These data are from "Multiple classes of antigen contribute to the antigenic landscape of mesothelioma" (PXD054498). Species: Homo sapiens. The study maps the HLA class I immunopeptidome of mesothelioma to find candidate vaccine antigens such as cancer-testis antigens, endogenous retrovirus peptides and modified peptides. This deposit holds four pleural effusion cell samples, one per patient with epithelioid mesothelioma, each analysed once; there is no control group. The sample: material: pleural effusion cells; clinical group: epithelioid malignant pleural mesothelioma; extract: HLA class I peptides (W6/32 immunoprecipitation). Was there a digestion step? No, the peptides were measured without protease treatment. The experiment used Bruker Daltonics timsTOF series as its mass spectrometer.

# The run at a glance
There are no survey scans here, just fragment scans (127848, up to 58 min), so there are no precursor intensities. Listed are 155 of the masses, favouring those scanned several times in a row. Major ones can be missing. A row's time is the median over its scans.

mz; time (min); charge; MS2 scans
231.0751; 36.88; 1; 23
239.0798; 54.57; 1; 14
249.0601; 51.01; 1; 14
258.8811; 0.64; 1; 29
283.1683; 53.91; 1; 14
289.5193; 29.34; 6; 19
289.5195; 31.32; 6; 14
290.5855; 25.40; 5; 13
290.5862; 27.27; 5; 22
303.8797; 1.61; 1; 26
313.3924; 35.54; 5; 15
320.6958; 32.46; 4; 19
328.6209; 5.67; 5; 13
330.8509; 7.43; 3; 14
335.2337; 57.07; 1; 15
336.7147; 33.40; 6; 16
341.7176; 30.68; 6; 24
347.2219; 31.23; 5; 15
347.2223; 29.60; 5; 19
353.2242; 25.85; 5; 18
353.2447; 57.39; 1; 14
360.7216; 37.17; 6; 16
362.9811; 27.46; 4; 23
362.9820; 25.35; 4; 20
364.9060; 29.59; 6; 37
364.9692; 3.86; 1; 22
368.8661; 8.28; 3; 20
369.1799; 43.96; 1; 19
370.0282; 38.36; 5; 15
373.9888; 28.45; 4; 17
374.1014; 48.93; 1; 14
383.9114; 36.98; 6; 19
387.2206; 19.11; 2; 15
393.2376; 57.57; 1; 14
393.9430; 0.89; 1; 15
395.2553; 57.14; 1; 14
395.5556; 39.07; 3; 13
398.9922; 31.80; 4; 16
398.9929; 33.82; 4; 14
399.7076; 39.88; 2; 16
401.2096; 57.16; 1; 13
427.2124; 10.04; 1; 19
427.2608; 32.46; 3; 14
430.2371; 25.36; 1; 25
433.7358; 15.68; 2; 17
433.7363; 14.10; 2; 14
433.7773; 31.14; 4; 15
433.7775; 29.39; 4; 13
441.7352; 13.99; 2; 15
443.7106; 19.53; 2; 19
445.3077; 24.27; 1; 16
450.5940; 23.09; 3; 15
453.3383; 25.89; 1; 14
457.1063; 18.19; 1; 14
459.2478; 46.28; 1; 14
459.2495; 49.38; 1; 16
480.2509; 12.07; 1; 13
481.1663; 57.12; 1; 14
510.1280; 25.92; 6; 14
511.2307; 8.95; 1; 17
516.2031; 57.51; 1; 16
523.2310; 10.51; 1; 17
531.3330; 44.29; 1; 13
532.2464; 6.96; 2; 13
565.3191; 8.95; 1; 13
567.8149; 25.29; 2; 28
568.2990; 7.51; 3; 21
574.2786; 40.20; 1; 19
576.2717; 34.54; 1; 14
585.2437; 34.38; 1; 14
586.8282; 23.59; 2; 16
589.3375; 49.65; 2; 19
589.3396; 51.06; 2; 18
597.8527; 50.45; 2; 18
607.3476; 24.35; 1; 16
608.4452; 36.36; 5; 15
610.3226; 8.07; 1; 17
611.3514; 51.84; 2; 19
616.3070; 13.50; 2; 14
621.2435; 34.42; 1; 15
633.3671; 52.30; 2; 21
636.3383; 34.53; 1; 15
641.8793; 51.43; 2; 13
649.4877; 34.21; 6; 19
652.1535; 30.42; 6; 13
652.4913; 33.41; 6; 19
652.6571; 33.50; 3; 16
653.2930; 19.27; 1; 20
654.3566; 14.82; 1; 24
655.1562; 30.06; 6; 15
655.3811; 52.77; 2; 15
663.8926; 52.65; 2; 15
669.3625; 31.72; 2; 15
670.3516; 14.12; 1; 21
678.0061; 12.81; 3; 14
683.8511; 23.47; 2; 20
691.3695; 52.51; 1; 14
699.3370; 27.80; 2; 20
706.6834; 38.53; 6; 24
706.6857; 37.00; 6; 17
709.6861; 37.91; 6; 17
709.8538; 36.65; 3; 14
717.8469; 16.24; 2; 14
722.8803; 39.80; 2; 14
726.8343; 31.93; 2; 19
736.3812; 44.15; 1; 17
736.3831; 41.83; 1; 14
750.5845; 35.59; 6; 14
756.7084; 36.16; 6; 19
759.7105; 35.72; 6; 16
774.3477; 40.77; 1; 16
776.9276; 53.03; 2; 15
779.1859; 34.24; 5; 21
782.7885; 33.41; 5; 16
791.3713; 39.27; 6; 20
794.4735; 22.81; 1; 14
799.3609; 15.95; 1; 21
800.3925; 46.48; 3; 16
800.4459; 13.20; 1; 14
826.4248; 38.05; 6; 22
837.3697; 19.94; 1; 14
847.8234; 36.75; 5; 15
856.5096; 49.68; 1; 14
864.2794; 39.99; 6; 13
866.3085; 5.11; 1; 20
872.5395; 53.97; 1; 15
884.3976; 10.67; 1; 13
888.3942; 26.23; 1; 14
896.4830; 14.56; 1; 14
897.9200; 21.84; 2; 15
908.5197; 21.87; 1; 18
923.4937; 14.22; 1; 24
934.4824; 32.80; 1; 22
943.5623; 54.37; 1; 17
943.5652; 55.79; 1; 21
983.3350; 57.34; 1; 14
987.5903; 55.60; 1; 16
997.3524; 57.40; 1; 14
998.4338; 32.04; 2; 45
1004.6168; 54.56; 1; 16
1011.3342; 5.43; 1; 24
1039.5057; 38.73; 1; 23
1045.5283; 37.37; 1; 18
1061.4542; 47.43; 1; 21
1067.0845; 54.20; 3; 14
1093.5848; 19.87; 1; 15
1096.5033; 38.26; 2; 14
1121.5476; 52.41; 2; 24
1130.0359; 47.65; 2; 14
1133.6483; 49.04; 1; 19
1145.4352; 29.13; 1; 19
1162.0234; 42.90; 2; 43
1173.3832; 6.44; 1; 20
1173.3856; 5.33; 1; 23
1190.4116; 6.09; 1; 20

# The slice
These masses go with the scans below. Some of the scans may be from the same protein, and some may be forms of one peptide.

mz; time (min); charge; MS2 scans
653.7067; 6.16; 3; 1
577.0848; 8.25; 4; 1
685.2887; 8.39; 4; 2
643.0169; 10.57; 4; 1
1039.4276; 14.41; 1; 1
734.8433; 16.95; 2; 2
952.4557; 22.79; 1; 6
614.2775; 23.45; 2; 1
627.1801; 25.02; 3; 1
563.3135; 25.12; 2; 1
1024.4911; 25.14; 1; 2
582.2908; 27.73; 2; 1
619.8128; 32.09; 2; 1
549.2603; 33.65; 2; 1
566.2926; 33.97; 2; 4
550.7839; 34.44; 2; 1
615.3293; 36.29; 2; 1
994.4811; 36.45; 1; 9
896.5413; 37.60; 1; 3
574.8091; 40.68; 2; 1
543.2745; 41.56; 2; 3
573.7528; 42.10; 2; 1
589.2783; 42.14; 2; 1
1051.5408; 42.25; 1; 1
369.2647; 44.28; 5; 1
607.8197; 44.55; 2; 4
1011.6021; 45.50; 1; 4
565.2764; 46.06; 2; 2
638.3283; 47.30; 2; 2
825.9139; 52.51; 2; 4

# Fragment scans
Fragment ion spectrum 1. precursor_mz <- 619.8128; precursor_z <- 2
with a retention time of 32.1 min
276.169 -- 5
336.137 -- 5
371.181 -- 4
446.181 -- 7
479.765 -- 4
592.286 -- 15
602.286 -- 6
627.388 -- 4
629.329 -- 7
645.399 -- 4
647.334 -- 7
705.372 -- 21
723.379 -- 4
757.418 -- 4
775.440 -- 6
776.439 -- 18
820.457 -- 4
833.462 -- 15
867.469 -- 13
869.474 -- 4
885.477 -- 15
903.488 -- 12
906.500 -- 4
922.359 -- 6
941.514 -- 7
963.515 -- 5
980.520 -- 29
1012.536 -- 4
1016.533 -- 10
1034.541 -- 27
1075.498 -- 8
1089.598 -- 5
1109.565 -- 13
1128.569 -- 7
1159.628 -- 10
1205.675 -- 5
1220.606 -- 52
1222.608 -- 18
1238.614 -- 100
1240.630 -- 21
Marked peaks:
- 336.137: y(2)
- 446.181: y(3)-H2O
- 592.286: y(4)
- 629.329: b(5)-H2O
- 647.334: b(5)
- 705.372: y(5)
- 757.418: b(6)-H2O
- 775.440: b(6)
- 833.462: y(6)
- 885.477: b(7)-H2O
- 903.488: b(7)
- 963.515: y(7)-NH3
- 980.520: y(7)
- 1016.533: b(8)-H2O
- 1034.541: b(8)
- 1109.565: y(8)
- 1238.614: parent
Sequence: EEFKLKQMW
Estimated confidence: 99%
Protein: Isocitrate dehydrogenase [NADP] cytoplasmic (IDH1, O75874)

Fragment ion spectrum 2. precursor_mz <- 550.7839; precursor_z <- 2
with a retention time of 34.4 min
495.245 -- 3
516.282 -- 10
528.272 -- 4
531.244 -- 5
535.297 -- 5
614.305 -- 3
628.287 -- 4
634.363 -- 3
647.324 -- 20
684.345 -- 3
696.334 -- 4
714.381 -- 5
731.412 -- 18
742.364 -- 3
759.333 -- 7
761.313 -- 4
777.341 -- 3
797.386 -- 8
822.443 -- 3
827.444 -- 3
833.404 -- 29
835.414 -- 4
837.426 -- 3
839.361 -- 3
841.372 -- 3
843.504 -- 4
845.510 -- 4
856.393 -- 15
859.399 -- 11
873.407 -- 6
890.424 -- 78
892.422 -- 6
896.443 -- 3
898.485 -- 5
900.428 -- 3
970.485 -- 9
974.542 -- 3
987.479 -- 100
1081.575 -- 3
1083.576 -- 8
Marked peaks:
- 516.282: y(4)
- 531.244: internal-GWMR
- 647.324: y(5)
- 833.404: y(6)
- 890.424: y(7)
- 987.479: y(8)
Sequence: LPGWMRNNL
Estimated confidence: 99%
Protein: Patatin-like phospholipase domain-containing protein 2 (PNPLA2, Q96AD5)

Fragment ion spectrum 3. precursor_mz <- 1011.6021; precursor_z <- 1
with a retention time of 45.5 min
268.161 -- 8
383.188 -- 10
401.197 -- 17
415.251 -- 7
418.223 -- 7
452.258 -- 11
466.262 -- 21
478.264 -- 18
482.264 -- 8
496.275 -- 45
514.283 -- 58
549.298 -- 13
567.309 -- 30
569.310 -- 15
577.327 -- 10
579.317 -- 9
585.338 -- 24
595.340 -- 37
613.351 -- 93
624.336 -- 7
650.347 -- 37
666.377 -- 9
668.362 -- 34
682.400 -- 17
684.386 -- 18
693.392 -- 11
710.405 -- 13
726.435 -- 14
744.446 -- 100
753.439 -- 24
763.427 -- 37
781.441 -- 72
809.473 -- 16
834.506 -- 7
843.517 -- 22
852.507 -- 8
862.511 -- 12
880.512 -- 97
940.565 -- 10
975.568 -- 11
Marked peaks:
- 268.161: b(3)
- 401.197: internal-PTTT
- 415.251: internal-TTLV
- 466.262: b(5)
- 496.275: internal-PVPTT
- 514.283: internal-PTTTL
- 549.298: b(6)-H2O
- 567.309: b(6)
- 613.351: internal-PTTTLV
- 650.347: b(7)-H2O
- 668.362: b(7)
- 726.435: y(7)-H2O
- 744.446: y(7)
- 753.439: a(8)
- 763.427: b(8)-H2O
- 781.441: b(8)
- 843.517: y(8)
- 852.507: a(9)
- 862.511: b(9)-H2O
- 880.512: b(9)
- 940.565: y(9)
Sequence: APVPTTTLVL
Estimated confidence: 99%
Protein: Protein SON (SON, P18583)

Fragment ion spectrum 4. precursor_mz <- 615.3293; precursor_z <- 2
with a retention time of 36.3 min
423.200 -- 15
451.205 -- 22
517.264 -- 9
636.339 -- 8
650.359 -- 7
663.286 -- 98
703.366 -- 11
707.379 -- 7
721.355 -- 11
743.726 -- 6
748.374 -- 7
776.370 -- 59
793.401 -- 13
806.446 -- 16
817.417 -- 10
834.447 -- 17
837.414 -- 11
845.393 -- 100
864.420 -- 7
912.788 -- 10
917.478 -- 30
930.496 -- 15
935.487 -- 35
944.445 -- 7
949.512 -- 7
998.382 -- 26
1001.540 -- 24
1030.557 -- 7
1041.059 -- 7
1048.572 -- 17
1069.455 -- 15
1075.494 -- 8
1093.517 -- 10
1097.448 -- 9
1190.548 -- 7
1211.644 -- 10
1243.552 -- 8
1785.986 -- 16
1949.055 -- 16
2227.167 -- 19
Marked peaks:
- 703.366: y(6)
- 721.355: b(7)
- 806.446: a(8)
- 817.417: b(8)-NH3
- 834.447: b(8)
- 917.478: b(9)-H2O
- 930.496: y(8)
- 935.487: b(9)
- 1001.540: y(9)
- 1030.557: b(10)-H2O
- 1048.572: b(10)
Sequence: VEANLHGLTLY
Estimated confidence: 99%
Protein: DNA damage-regulated autophagy modulator protein 2 (DRAM2, Q6UX65)

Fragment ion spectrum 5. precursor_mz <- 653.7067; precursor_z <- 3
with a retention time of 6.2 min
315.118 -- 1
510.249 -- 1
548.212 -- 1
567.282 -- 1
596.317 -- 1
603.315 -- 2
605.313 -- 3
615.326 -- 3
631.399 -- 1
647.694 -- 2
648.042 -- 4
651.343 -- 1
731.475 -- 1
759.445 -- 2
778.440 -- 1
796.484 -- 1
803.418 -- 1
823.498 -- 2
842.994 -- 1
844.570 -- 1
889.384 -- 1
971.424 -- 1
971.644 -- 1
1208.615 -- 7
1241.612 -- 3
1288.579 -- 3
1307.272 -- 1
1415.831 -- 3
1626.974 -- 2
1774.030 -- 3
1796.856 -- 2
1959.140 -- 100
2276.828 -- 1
Marked peaks:
- 315.118: b(3)
- 615.326: b(12)++
- 631.399: y(5)
- 647.694: parent-H2O+++
- 648.042: parent-NH3+++
- 778.440: b(15)++
- 889.384: b(9)
- 971.424: b(10)-NH3
- 971.644: y(8)
- 1415.831: y(13)
- 1626.974: y(15)-H2O
- 1774.030: y(16)
Sequence: NAEKTSGSNVKIVKVKKE
Estimated confidence: 90%
Protein: ATP synthase F(1) complex subunit epsilon, mitochondrial (ATP5F1E, P56381)

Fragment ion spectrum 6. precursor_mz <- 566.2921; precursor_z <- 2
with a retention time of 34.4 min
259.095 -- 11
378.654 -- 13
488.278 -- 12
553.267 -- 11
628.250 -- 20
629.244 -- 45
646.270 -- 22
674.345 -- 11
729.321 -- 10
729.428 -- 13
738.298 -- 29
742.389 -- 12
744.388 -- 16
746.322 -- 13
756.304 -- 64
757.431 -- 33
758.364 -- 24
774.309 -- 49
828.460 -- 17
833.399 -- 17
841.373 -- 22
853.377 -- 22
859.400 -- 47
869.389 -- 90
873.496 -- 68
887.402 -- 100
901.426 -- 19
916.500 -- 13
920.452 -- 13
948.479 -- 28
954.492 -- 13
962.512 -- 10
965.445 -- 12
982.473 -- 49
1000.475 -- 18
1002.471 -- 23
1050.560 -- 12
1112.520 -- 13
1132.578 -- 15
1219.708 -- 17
Marked peaks:
- 259.095: b(2)
- 378.654: b(6)-H2O++
- 628.250: b(5)-H2O
- 629.244: b(5)-NH3
- 646.270: b(5)
- 746.322: a(6)
- 756.304: b(6)-H2O
- 774.309: b(6)
- 859.400: a(7)
- 869.389: b(7)-H2O
- 873.496: y(7)
- 887.402: b(7)
- 982.473: b(8)-H2O
- 1000.475: b(8)
Sequence: EECQRQLLL
Estimated confidence: 98%
Protein: Patatin-like phospholipase domain-containing protein 2 (PNPLA2, Q96AD5)

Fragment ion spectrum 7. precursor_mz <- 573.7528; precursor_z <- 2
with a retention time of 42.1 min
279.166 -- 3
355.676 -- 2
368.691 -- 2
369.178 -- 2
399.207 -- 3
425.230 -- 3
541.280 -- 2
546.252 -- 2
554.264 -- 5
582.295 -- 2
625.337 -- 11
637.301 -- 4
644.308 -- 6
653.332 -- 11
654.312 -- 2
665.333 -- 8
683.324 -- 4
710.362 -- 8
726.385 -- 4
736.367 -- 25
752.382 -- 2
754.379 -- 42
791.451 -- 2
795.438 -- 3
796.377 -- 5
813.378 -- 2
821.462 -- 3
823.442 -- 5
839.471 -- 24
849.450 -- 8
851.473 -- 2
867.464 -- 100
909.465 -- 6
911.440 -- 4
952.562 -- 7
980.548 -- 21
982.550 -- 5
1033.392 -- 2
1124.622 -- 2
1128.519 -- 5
Marked peaks: no assignments
Sequence: unassigned

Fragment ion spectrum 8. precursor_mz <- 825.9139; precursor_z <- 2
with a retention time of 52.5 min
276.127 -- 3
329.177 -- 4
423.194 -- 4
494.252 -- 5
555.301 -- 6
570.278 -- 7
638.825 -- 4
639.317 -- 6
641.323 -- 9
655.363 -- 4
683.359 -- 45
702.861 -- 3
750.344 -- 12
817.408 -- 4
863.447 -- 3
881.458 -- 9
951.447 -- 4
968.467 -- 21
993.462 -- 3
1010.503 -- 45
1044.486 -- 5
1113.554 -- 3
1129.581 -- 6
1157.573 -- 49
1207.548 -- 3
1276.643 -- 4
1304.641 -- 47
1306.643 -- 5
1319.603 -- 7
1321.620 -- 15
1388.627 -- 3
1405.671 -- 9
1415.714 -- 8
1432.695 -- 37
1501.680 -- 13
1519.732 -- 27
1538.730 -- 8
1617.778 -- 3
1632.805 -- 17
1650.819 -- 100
Marked peaks:
- 329.177: y(3)-H2O
- 423.194: internal-FFQ
- 494.252: y(4)
- 555.301: b(5)
- 570.278: b(10)-H2O++
- 641.323: y(5)
- 655.363: a(6)
- 683.359: b(6)
- 750.344: internal-PTEFFQ
- 817.408: parent-NH3++
- 863.447: b(8)-H2O
- 881.458: b(8)
- 951.447: y(8)-NH3
- 968.467: y(8)
- 993.462: b(9)-NH3
- 1010.503: b(9)
- 1129.581: a(10)
- 1157.573: b(10)
- 1276.643: a(11)
- 1304.641: b(11)
- 1432.695: b(12)
- 1519.732: b(13)
- 1650.819: parent
Sequence: LPRGMQPTEFFQSL
Estimated confidence: 99%
Protein: Proteasome subunit beta type-8 (PSMB8, P28062)

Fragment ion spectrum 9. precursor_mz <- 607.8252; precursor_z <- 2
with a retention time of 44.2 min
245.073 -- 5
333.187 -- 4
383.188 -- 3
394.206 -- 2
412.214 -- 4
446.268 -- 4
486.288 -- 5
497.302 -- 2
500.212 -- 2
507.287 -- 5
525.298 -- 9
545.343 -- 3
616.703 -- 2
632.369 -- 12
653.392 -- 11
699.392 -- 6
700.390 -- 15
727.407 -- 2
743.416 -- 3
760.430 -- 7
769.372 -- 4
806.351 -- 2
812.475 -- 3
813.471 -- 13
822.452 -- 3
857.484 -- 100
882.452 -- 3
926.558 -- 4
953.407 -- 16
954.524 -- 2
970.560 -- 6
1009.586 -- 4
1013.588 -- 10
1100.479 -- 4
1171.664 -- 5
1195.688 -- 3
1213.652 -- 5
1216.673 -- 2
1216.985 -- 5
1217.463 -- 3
Marked peaks:
- 245.073: b(2)
- 333.187: y(2)
- 412.214: internal-PQSV
- 446.268: y(3)
- 525.298: internal-PQSVL
- 545.343: y(4)
- 632.369: y(5)
- 653.392: internal-PQSVLK
- 743.416: y(6)-NH3
- 760.430: y(6)
- 769.372: b(7)
- 857.484: y(7)
- 882.452: b(8)
- 970.560: y(8)
Sequence: DELPQSVLKW
Estimated confidence: 99%
Protein: Serine/threonine-protein kinase VRK2 (VRK2, Q86Y07)

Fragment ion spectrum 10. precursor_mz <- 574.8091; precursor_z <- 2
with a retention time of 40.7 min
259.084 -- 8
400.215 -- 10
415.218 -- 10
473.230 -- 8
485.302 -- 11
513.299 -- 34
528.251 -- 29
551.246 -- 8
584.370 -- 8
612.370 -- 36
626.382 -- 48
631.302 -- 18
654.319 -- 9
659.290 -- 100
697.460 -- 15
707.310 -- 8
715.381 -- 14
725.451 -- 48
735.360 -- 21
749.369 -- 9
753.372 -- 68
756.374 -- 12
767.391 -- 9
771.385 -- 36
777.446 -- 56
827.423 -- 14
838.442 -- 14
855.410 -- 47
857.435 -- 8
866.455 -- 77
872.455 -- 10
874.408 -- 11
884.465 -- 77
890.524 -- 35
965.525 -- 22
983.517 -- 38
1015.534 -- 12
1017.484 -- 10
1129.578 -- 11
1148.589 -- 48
Marked peaks:
- 259.084: b(2)
- 400.215: internal-GDKV
- 654.319: b(6)-H2O
- 753.372: b(7)-H2O
- 771.385: b(7)
- 777.446: y(7)
- 866.455: b(8)-H2O
- 884.465: b(8)
- 890.524: y(8)
- 965.525: b(9)-H2O
- 983.517: b(9)
Sequence: EEIGDKVLVF
Estimated confidence: 99%
Protein: Transcriptional regulator ATRX (ATRX, P46100)

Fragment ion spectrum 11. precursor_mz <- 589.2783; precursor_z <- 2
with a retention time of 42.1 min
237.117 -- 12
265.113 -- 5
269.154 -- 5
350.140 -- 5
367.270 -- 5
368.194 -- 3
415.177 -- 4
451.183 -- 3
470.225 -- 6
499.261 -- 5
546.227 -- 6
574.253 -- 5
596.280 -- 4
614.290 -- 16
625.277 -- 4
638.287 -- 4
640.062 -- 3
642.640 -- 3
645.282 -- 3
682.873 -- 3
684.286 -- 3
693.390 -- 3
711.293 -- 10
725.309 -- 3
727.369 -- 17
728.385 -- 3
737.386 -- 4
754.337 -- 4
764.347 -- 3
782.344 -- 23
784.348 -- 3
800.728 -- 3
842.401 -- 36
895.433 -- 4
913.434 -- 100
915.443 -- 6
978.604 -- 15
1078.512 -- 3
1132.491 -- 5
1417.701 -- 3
Marked peaks:
- 237.117: a(2)
- 265.113: b(2)
- 269.154: y(2)
- 415.177: internal-ADLD
- 451.183: b(4)
- 499.261: y(4)
- 596.280: y(5)-H2O
- 614.290: y(5)
- 727.369: y(6)
- 728.385: y(6) M+1
- 842.401: y(7)
- 895.433: y(8)-H2O
- 913.434: y(8)
Sequence: TYADLDMVHL
Estimated confidence: 99%
Protein: Tyrosine-protein phosphatase non-receptor type substrate 1 (SIRPA, P78324)

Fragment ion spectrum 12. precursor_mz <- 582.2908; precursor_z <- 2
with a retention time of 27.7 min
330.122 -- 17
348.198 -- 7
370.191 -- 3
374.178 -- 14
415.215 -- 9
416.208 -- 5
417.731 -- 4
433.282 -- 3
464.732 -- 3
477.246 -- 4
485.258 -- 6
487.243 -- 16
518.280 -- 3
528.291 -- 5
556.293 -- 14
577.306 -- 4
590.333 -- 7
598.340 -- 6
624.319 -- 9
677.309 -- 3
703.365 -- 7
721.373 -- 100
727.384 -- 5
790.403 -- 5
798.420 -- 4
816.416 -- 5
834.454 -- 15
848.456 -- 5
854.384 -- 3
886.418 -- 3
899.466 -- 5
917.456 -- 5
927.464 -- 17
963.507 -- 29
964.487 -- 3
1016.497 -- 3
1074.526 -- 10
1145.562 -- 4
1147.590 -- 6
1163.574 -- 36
Marked peaks:
- 330.122: b(3)
- 348.198: internal-LPH
- 374.178: y(3)
- 417.731: y(7)++
- 477.246: internal-ELPH
- 485.258: internal-PHIH
- 556.293: internal-PHIHA
- 624.319: y(5)
- 677.309: b(6)
- 721.373: y(6)
- 790.403: b(7)
- 834.454: y(7)
- 899.466: a(8)
- 927.464: b(8)
- 963.507: y(8)
- 1074.526: y(9)-H2O
- 1163.574: parent
Sequence: AEELPHIHAF
Estimated confidence: 99%
Protein: BolA-like protein 2 (BOLA2, Q9H3K6)

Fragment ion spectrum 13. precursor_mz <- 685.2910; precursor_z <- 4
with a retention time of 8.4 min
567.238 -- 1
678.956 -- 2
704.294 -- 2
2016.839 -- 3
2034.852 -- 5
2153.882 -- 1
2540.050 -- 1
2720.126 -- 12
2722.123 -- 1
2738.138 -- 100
Marked peaks:
- 567.238: y(6)
- 678.956: b(17)+++
- 704.294: y(7)
- 2016.839: b(17)-H2O
- 2034.852: b(17)
- 2153.882: b(18)-H2O
- 2540.050: b(23)-NH3
- 2738.138: parent
Sequence: RGYSDRDGYGRDRDYSDHPSGGSY
Estimated confidence: 60%
Could also be: none of these - 40%
Protein: RNA-binding motif protein, X chromosome (RBMX, P38159), if the peptide is right

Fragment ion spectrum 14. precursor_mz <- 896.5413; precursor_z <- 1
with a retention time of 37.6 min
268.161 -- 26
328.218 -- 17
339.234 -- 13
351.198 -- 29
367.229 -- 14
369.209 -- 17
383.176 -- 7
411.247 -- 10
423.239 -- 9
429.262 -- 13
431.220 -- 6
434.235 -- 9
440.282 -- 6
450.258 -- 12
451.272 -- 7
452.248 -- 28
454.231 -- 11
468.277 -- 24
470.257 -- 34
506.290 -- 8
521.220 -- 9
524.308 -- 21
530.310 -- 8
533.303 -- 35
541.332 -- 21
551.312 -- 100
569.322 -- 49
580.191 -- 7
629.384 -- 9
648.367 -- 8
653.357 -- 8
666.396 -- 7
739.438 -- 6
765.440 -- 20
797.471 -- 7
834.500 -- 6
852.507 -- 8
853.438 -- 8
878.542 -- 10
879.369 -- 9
Marked peaks:
- 268.161: b(3)
- 328.218: y(3)
- 339.234: a(4)
- 367.229: b(4)
- 369.209: internal-PAVT
- 411.247: y(4)-H2O
- 429.262: y(4)
- 440.282: a(5)
- 450.258: b(5)-H2O
- 468.277: b(5)
- 470.257: internal-PAVTT
- 530.310: y(5)
- 541.332: a(6)
- 551.312: b(6)-H2O
- 569.322: b(6)
- 629.384: y(6)
- 648.367: b(7)-H2O
- 765.440: b(8)
- 797.471: y(8)
- 878.542: parent-H2O
Sequence: VPAVTTPVL
Estimated confidence: 99%
Protein: Protein SON (SON, P18583)

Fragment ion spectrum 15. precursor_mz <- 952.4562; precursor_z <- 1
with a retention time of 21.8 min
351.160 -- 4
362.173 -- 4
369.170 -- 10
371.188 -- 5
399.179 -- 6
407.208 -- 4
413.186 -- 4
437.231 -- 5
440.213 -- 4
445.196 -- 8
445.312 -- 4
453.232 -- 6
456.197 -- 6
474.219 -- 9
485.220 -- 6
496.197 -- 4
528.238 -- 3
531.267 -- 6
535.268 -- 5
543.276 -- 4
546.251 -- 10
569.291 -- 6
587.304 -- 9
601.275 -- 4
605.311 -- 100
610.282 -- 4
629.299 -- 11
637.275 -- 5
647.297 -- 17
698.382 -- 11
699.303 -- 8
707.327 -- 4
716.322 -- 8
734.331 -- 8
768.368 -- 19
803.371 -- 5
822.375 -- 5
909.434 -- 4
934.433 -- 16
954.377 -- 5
Marked peaks:
- 362.173: internal-YPT
- 407.208: y(4)
- 445.196: b(4)
- 474.219: internal-PTTSS
- 528.238: b(5)-H2O
- 546.251: b(5)
- 587.304: y(6)-H2O
- 605.311: y(6)
- 629.299: b(6)-H2O
- 647.297: b(6)
- 716.322: b(7)-H2O
- 734.331: b(7)
- 768.368: y(7)
- 934.433: parent-H2O
Sequence: SPYPTTSSL
Estimated confidence: 99%
Protein: Aryl hydrocarbon receptor (AHR, P35869)

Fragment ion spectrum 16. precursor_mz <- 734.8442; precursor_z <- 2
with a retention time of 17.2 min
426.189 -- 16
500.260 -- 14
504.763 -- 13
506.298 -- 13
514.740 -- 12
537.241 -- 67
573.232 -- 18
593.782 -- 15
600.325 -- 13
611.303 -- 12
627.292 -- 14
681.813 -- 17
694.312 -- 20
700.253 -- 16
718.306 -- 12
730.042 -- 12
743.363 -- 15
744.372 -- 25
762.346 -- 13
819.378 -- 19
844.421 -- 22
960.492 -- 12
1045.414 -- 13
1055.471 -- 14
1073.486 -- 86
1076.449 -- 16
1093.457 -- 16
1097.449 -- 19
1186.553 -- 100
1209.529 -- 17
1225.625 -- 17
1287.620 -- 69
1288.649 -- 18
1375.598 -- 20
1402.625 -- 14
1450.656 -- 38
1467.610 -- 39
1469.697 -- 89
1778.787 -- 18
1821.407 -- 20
Marked peaks:
- 500.260: b(4)
- 537.241: b(9)++
- 593.782: b(10)++
- 611.303: b(5)-NH3
- 743.363: b(6)
- 844.421: b(7)
- 1055.471: b(9)-H2O
- 1073.486: b(9)
- 1186.553: b(10)
- 1287.620: b(11)
Sequence: REITQDTNDITY
Estimated confidence: 90%
Protein: Tyrosine-protein phosphatase non-receptor type substrate 1 (SIRPA, P78324)

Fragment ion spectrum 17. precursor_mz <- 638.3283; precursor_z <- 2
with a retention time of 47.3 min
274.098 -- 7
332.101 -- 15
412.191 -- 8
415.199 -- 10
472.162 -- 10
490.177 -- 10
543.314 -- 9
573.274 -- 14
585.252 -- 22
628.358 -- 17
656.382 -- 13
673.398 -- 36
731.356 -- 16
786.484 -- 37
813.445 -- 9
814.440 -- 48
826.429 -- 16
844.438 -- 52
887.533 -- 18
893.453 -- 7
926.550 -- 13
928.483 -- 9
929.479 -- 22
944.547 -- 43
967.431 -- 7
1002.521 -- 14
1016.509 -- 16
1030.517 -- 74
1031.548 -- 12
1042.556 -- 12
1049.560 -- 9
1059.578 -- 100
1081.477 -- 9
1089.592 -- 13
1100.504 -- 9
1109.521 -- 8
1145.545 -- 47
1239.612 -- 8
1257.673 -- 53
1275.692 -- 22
Marked peaks:
- 274.098: internal-DGT
- 415.199: y(3)-NH3
- 472.162: b(5)-H2O
- 490.177: b(5)
- 585.252: b(6)-H2O
- 656.382: y(5)-NH3
- 673.398: y(5)
- 731.356: b(7)
- 786.484: y(6)
- 826.429: b(8)-H2O
- 844.438: b(8)
- 887.533: y(7)
- 926.550: y(8)-H2O
- 944.547: y(8)
- 1002.521: a(9)
- 1030.517: b(9)
- 1042.556: y(9)-NH3
- 1059.578: y(9)
Sequence: SEDGTLKLWNL
Estimated confidence: 99%
Protein: Striatin-4 (STRN4, Q9NRL3)

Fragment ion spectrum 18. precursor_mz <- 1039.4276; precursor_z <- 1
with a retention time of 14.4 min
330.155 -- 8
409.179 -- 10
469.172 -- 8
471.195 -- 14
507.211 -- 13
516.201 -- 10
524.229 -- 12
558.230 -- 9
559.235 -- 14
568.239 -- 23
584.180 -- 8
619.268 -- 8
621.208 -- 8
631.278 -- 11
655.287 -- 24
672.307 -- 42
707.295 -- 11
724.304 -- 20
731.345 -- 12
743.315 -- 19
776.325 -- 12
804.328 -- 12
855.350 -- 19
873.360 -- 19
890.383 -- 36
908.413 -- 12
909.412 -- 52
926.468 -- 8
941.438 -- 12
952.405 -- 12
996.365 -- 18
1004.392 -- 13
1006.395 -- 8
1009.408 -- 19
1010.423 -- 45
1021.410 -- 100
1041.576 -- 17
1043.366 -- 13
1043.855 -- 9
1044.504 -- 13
Marked peaks:
- 507.211: y(4)-NH3
- 516.201: b(5)
- 524.229: y(4)
- 655.287: b(6)-NH3
- 672.307: b(6)
- 707.295: y(6)-NH3
- 724.304: y(6)
- 855.350: y(7)
- 873.360: b(8)-NH3
- 890.383: b(8)
- 952.405: y(8)
- 1021.410: parent-H2O
Sequence: SPMAERSMM
Estimated confidence: 99%
Protein: Protein SON (SON, P18583)

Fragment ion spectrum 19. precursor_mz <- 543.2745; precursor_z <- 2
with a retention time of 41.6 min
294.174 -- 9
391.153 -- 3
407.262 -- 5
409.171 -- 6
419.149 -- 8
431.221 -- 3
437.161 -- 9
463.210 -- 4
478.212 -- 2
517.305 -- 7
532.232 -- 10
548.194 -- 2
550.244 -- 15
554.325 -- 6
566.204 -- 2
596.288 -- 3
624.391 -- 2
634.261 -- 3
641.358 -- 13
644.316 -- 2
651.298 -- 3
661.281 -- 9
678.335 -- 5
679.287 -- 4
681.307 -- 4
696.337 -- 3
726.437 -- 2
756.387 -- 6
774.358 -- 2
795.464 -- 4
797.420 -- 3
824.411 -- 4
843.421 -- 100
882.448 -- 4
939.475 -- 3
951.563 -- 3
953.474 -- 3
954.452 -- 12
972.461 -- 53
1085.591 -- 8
Marked peaks:
- 294.174: y(2)
- 407.262: y(3)
- 437.161: internal-SDSF
- 463.210: internal-DSFL
- 478.212: y(8)-NH3++
- 532.232: b(5)
- 554.325: y(4)
- 641.358: y(5)
- 651.298: a(6)
- 661.281: b(6)-H2O
- 679.287: b(6)
- 756.387: y(6)
- 774.358: b(7)-H2O
- 843.421: y(7)
- 954.452: y(8)-H2O
- 972.461: y(8)
Sequence: LESDSFLKF
Estimated confidence: 99%
Protein: Protein SON (SON, P18583)

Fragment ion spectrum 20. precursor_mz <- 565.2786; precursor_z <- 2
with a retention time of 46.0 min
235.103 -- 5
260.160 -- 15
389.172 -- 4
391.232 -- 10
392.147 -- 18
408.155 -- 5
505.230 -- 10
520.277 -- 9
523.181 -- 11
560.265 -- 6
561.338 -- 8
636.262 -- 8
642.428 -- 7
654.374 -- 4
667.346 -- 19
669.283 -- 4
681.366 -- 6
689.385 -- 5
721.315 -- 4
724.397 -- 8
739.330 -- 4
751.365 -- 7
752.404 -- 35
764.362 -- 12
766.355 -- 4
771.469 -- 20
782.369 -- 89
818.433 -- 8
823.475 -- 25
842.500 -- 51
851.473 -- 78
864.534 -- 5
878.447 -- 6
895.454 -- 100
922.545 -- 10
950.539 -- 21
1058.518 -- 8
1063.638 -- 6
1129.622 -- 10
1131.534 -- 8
Marked peaks:
- 235.103: b(2)
- 391.232: y(3)
- 392.147: internal-DFE
- 408.155: internal-FEM
- 505.230: internal-IDFE
- 520.277: y(4)
- 523.181: internal-DFEM
- 667.346: y(5)
- 721.315: b(6)-H2O
- 739.330: b(6)
- 764.362: y(6)-H2O
- 782.369: y(6)
- 895.454: y(7)
- 1058.518: y(8)
Sequence: AYIDFEMKI
Estimated confidence: 99%
Protein: Spliceosome associated factor 3, U4/U6 recycling protein (SART3, Q15020)

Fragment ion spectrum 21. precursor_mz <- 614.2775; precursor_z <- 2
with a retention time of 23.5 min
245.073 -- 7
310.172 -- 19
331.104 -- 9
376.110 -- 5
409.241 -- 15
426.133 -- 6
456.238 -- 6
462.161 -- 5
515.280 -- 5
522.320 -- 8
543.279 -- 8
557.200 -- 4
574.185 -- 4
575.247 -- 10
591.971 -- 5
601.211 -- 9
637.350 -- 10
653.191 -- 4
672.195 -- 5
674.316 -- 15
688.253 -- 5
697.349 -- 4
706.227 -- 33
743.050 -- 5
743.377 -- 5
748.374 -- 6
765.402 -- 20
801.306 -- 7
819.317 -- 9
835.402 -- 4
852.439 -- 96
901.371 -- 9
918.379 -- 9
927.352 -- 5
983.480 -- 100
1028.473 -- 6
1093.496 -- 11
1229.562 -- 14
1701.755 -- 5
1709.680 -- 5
Marked peaks:
- 245.073: b(2)
- 310.172: y(2)
- 376.110: b(3)
- 409.241: y(3)
- 456.238: internal-QDIV
- 462.161: internal-MSQD
- 522.320: y(4)
- 574.185: b(5)-NH3
- 637.350: y(5)
- 706.227: b(6)
- 748.374: y(6)-NH3
- 765.402: y(6)
- 801.306: b(7)-H2O
- 819.317: b(7)
- 835.402: y(7)-NH3
- 852.439: y(7)
- 918.379: b(8)
- 983.480: y(8)
- 1028.473: b(9)-H2O
Sequence: DEMSQDIVKY
Estimated confidence: 99%
Protein: Eukaryotic translation initiation factor 3 subunit H (EIF3H, O15372)

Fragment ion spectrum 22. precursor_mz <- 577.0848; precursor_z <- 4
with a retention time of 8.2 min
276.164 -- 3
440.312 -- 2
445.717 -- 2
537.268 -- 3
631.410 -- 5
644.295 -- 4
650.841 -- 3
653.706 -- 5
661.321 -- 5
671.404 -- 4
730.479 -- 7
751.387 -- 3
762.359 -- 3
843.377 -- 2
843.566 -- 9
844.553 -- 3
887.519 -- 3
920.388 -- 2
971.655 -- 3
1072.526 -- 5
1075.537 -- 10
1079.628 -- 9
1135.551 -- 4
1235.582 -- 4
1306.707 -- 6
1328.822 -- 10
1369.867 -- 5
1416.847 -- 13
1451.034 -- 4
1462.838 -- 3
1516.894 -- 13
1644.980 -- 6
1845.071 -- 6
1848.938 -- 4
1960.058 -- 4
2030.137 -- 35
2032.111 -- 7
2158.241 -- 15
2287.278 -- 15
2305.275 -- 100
Relative to scan 5, the neutral mass is about 346.21 Da heavier. Recurring here: scan 5's y(5) and y(8). Moved by the same mass: scan 5's b(3) to 661.321 (b(6) here), b(9) to 1235.582 (b(12) here).
Marked peaks:
- 276.164: b(2)
- 440.312: internal-VKIV
- 631.410: y(5)
- 644.295: b(6)-NH3
- 653.706: y(18)+++
- 661.321: b(6)
- 730.479: y(6)
- 843.566: y(7)
- 887.519: y(16)++
- 971.655: y(8)
- 1079.628: b(20)++
- 1235.582: b(12)
- 1328.822: y(12)
- 1516.894: y(14)
- 1644.980: y(15)
- 1845.071: y(17)
- 2030.137: b(19)
- 2158.241: b(20)
- 2305.275: parent
Sequence: FKANAEKTSGSNVKIVKVKKE
Estimated confidence: 99%
Protein: ATP synthase F(1) complex subunit epsilon, mitochondrial (ATP5F1E, P56381)

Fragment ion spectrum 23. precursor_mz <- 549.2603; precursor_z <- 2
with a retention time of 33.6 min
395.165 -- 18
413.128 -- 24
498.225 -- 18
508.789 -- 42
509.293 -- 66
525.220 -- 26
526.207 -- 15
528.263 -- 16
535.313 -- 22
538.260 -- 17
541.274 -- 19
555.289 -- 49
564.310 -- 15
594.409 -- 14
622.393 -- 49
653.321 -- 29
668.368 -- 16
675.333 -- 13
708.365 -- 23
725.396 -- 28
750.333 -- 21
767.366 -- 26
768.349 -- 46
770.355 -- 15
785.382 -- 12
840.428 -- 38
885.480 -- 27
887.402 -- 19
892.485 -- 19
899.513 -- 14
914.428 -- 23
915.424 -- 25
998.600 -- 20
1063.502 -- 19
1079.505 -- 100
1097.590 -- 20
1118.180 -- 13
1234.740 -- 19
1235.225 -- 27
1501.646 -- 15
Marked peaks:
- 413.128: b(4)-NH3
- 525.220: b(5)-H2O
- 526.207: b(5)-NH3
- 538.260: y(4)-NH3
- 555.289: y(4)
- 653.321: b(6)-H2O
- 668.368: y(5)
- 708.365: y(6)-NH3
- 725.396: y(6)
- 767.366: b(7)-H2O
- 768.349: b(7)-NH3
- 785.382: b(7)
- 840.428: y(7)
- 914.428: b(8)-H2O
- 915.424: b(8)-NH3
Sequence: QEDGIKNFF
Estimated confidence: 99%
Protein: Trafficking protein particle complex subunit 2 (TRAPPC2, P0DI81)

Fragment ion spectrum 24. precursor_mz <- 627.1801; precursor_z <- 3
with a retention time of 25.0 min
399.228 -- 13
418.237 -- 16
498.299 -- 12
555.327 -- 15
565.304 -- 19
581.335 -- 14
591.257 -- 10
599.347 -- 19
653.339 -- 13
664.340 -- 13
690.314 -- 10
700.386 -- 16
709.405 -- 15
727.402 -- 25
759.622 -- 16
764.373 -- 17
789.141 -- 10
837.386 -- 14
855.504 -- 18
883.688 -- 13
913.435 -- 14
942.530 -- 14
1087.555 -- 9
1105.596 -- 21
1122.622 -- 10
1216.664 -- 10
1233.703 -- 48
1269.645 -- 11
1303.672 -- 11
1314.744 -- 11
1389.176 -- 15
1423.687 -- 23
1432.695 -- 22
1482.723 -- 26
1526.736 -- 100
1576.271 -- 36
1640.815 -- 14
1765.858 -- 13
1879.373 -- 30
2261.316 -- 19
Marked peaks: no assignments
Sequence: no peptide assigned

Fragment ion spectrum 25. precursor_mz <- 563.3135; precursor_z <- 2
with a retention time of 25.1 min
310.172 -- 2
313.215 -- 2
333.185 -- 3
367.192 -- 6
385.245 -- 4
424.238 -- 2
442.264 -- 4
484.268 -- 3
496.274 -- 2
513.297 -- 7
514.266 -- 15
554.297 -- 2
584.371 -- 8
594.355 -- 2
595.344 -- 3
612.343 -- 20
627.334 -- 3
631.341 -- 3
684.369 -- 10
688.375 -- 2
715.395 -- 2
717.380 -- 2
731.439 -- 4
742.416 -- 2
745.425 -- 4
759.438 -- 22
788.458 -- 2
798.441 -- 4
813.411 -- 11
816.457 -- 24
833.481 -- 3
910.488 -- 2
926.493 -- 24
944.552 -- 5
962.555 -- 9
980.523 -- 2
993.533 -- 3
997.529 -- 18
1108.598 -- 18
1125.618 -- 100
Marked peaks:
- 310.172: y(2)
- 333.185: internal-FGK
- 367.192: y(3)
- 442.264: b(4)
- 496.274: b(5)-NH3
- 513.297: b(5)
- 514.266: y(4)
- 594.355: b(6)-H2O
- 595.344: b(6)-NH3
- 684.369: y(6)
- 731.439: a(7)
- 742.416: b(7)-NH3
- 759.438: b(7)
- 788.458: a(8)
- 798.441: b(8)-H2O
- 813.411: y(7)
- 816.457: b(8)
- 926.493: y(8)
- 944.552: b(9)
- 997.529: y(9)
- 1125.618: parent
Sequence: KALEAVFGKY
Estimated confidence: 99%
Protein: RNA-binding motif protein, X chromosome (RBMX, P38159)

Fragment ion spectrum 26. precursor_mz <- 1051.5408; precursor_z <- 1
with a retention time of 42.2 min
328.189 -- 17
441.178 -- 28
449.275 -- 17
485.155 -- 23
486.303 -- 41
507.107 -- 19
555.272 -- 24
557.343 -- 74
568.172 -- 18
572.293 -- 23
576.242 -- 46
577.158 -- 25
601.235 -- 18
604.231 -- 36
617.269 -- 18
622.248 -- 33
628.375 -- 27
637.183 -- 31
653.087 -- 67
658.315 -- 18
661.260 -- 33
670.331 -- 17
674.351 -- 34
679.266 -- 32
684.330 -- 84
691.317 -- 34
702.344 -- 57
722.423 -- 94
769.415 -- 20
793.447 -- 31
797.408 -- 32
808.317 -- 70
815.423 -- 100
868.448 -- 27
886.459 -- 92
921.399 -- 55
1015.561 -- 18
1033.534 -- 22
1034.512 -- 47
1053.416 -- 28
Marked peaks:
- 486.303: internal-PKFL
- 555.272: b(5)
- 557.343: internal-PKFLA
- 674.351: a(6)
- 684.330: b(6)-H2O
- 702.344: b(6)
- 722.423: y(6)
- 793.447: y(7)
- 797.408: b(7)-H2O
- 815.423: b(7)
- 868.448: b(8)-H2O
- 886.459: b(8)
- 1033.534: parent-H2O
- 1034.512: parent-NH3
Sequence: EEAPKFLAF
Estimated confidence: 99%
Protein: Trafficking protein particle complex subunit 6A (TRAPPC6A, O75865)

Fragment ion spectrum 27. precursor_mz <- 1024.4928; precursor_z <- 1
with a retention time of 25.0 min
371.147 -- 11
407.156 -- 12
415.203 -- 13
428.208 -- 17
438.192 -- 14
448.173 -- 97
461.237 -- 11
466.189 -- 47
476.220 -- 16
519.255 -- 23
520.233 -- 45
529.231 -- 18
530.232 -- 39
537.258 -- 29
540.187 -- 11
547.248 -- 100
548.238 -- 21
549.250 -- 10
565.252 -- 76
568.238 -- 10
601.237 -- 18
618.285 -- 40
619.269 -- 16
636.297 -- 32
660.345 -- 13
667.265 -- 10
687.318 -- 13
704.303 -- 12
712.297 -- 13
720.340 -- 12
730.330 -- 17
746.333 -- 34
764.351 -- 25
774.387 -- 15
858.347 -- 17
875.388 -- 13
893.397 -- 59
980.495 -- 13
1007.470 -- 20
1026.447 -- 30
Marked peaks:
- 428.208: internal-VAQE
- 438.192: a(4)
- 448.173: b(4)-H2O
- 466.189: b(4)
- 537.258: a(5)
- 547.248: b(5)-H2O
- 548.238: b(5)-NH3
- 549.250: b(5)-NH3 M+1
- 565.252: b(5)
- 618.285: b(6)-H2O
- 619.269: b(6)-NH3
- 636.297: b(6)
- 660.345: y(6)
- 746.333: b(7)-H2O
- 764.351: b(7)
- 774.387: y(7)
- 875.388: b(8)-H2O
- 893.397: b(8)
- 1007.470: parent-NH3
Sequence: SYNTVAQEL
Estimated confidence: 99%
Protein: Protein SON (SON, P18583)

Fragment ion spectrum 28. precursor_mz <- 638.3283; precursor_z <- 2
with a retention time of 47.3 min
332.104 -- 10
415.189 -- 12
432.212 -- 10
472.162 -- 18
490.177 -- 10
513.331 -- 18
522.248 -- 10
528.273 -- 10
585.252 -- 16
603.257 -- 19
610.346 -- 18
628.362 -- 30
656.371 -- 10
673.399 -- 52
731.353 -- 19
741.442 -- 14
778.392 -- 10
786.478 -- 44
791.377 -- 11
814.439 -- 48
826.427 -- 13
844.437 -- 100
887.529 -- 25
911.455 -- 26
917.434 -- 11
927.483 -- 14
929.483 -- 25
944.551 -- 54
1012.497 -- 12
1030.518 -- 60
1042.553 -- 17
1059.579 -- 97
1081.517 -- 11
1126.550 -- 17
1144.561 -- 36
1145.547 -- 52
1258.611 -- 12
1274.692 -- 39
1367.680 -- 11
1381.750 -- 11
The same precursor as scan 17 and at about the same time. Recurring here: that scan's b(7), b(8), b(9), y(5), y(6), y(7), y(8) and y(9).
Marked peaks:
- 332.104: b(3)
- 415.189: y(3)-NH3
- 472.162: b(5)-H2O
- 490.177: b(5)
- 528.273: y(4)-NH3
- 585.252: b(6)-H2O
- 603.257: b(6)
- 656.371: y(5)-NH3
- 673.399: y(5)
- 731.353: b(7)
- 786.478: y(6)
- 826.427: b(8)-H2O
- 844.437: b(8)
- 887.529: y(7)
- 944.551: y(8)
- 1012.497: b(9)-H2O
- 1030.518: b(9)
- 1042.553: y(9)-NH3
- 1059.579: y(9)
- 1126.550: b(10)-H2O
- 1144.561: b(10)
Sequence: SEDGTLKLWNL
Estimated confidence: 99%
Protein: Striatin-4 (STRN4, Q9NRL3)

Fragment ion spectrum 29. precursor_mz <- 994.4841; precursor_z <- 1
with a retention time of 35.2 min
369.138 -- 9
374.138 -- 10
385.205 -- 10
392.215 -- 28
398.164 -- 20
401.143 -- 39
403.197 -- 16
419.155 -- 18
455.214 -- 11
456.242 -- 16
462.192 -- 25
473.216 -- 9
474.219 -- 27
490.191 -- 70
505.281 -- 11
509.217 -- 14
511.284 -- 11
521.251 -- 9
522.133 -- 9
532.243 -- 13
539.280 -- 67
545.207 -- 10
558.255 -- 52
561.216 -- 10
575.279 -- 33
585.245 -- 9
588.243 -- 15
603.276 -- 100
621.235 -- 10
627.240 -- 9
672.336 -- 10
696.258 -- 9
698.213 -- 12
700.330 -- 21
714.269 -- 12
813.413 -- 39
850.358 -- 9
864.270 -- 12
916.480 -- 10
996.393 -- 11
Marked peaks:
- 392.215: y(3)
- 401.143: b(4)-H2O
- 403.197: internal-AM[Oxidation]AL
- 419.155: b(4)
- 462.192: a(5)
- 490.191: b(5)
- 539.280: b(6)-CH4SO
- 575.279: a(6)
- 603.276: b(6)
- 672.336: a(7)
- 700.330: b(7)
- 813.413: b(8)
Sequence: AEAM[Oxidation]ALPLY
Estimated confidence: 98%
Protein: Diphthine--ammonia ligase (DPH6, Q7L8W6)

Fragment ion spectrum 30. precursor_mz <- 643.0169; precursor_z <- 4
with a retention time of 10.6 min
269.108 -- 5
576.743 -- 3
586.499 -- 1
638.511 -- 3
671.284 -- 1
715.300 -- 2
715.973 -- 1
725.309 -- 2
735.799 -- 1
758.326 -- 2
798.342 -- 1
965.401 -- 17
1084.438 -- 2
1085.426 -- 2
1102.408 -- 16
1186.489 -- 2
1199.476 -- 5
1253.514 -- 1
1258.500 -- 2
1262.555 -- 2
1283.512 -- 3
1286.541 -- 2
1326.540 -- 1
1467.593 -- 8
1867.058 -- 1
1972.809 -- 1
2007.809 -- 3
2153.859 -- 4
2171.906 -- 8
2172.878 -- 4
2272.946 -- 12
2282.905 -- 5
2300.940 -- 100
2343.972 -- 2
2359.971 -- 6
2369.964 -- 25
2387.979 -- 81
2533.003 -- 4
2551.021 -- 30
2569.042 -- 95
Marked peaks:
- 269.108: y(2)
- 638.511: parent-H2O++++
- 735.799: b(14)-NH3++
- 965.401: b(8)
- 1084.438: b(9)-H2O
- 1085.426: b(9)-NH3
- 1283.512: y(11)
- 1286.541: b(11)
- 1326.540: b(12)-NH3
- 1467.593: y(13)
- 2171.906: b(19)
- 2172.878: b(19) M+1
- 2272.946: a(20)
- 2282.905: b(20)-H2O
- 2300.940: b(20)
- 2359.971: a(21)
- 2369.964: b(21)-H2O
- 2387.979: b(21)
- 2569.042: parent
Sequence: GRDRDYSDHPSGGSYRDSYESY
Estimated confidence: 90%
Protein: RNA-binding motif protein, X chromosome (RBMX, P38159) (or a close relative)

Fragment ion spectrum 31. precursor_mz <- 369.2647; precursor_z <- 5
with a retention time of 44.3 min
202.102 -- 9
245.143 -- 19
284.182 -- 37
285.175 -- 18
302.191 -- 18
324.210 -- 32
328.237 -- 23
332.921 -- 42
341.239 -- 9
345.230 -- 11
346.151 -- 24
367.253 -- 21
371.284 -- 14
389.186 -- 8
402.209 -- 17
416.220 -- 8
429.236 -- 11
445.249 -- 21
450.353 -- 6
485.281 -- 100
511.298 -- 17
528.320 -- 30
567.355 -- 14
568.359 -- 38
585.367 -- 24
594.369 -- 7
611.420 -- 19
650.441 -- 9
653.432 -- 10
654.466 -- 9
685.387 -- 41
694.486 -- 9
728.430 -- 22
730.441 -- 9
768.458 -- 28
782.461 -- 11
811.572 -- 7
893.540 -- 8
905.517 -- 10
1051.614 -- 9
Marked peaks: no assignments
Sequence: not identified

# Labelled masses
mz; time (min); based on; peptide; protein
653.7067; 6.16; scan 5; NAEKTSGSNVKIVKVKKE; ATP5F1E
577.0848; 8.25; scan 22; FKANAEKTSGSNVKIVKVKKE; ATP5F1E
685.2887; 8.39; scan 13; RGYSDRDGYGRDRDYSDHPSGGSY (uncertain); RBMX, if the peptide is right
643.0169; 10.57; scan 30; GRDRDYSDHPSGGSYRDSYESY; RBMX (or a close relative)
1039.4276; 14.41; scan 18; SPMAERSMM; SON
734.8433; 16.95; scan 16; REITQDTNDITY; SIRPA
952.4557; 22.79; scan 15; SPYPTTSSL; AHR
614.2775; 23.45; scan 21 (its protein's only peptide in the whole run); DEMSQDIVKY; EIF3H (rests on one peptide)
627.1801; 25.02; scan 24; unlabelled; -
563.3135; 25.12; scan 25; KALEAVFGKY; RBMX
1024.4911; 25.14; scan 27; SYNTVAQEL; SON
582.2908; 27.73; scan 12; AEELPHIHAF; BOLA2
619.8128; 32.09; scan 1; EEFKLKQMW; IDH1
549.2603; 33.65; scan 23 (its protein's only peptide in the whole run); QEDGIKNFF; TRAPPC2 (rests on one peptide)
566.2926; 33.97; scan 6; EECQRQLLL; PNPLA2
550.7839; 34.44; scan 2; LPGWMRNNL; PNPLA2
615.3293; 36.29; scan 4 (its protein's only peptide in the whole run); VEANLHGLTLY; DRAM2 (rests on one peptide)
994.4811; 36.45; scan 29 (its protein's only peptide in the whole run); AEAM[Oxidation]ALPLY; DPH6 (rests on one peptide)
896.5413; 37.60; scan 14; VPAVTTPVL; SON
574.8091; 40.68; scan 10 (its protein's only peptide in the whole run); EEIGDKVLVF; ATRX (rests on one peptide)
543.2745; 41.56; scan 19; LESDSFLKF; SON
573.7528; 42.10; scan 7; unlabelled; -
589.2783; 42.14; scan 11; TYADLDMVHL; SIRPA
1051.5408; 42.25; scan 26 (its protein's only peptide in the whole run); EEAPKFLAF; TRAPPC6A (rests on one peptide)
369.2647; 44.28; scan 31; unlabelled; -
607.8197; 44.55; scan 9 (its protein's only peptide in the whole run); DELPQSVLKW; VRK2 (rests on one peptide)
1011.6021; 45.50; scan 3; APVPTTTLVL; SON
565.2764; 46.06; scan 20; AYIDFEMKI; SART3
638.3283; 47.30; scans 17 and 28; SEDGTLKLWNL; STRN4
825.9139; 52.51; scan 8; LPRGMQPTEFFQSL; PSMB8

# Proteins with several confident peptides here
- Scans 2 and 6: 2 peptides of Patatin-like phospholipase domain-containing protein 2 (PNPLA2, Q96AD5). These scans cover residues 419-427 and 437-445 of its 504 residues.
- Scans 3, 14, 18, 19 and 27: 5 peptides of Protein SON (SON, P18583). These scans cover residues 150-158, 248-257, 683-691, 1026-1034 and 1331-1339 of its 2426 residues.
- Scans 5 and 22: 2 peptides of ATP synthase F(1) complex subunit epsilon, mitochondrial (ATP5F1E, P56381). These scans cover residues 31-51 of its 51 residues.
- Scans 11 and 16: 2 peptides of Tyrosine-protein phosphatase non-receptor type substrate 1 (SIRPA, P78324). These scans cover residues 418-429 and 469-478 of its 504 residues.
- Scans 25 and 30: 2 peptides of RNA-binding motif protein, X chromosome (RBMX, P38159). These scans cover residues 22-31 and 267-288 of its 391 residues. 1 of the peptides could also come from a close relative. Scan 13 may belong here too.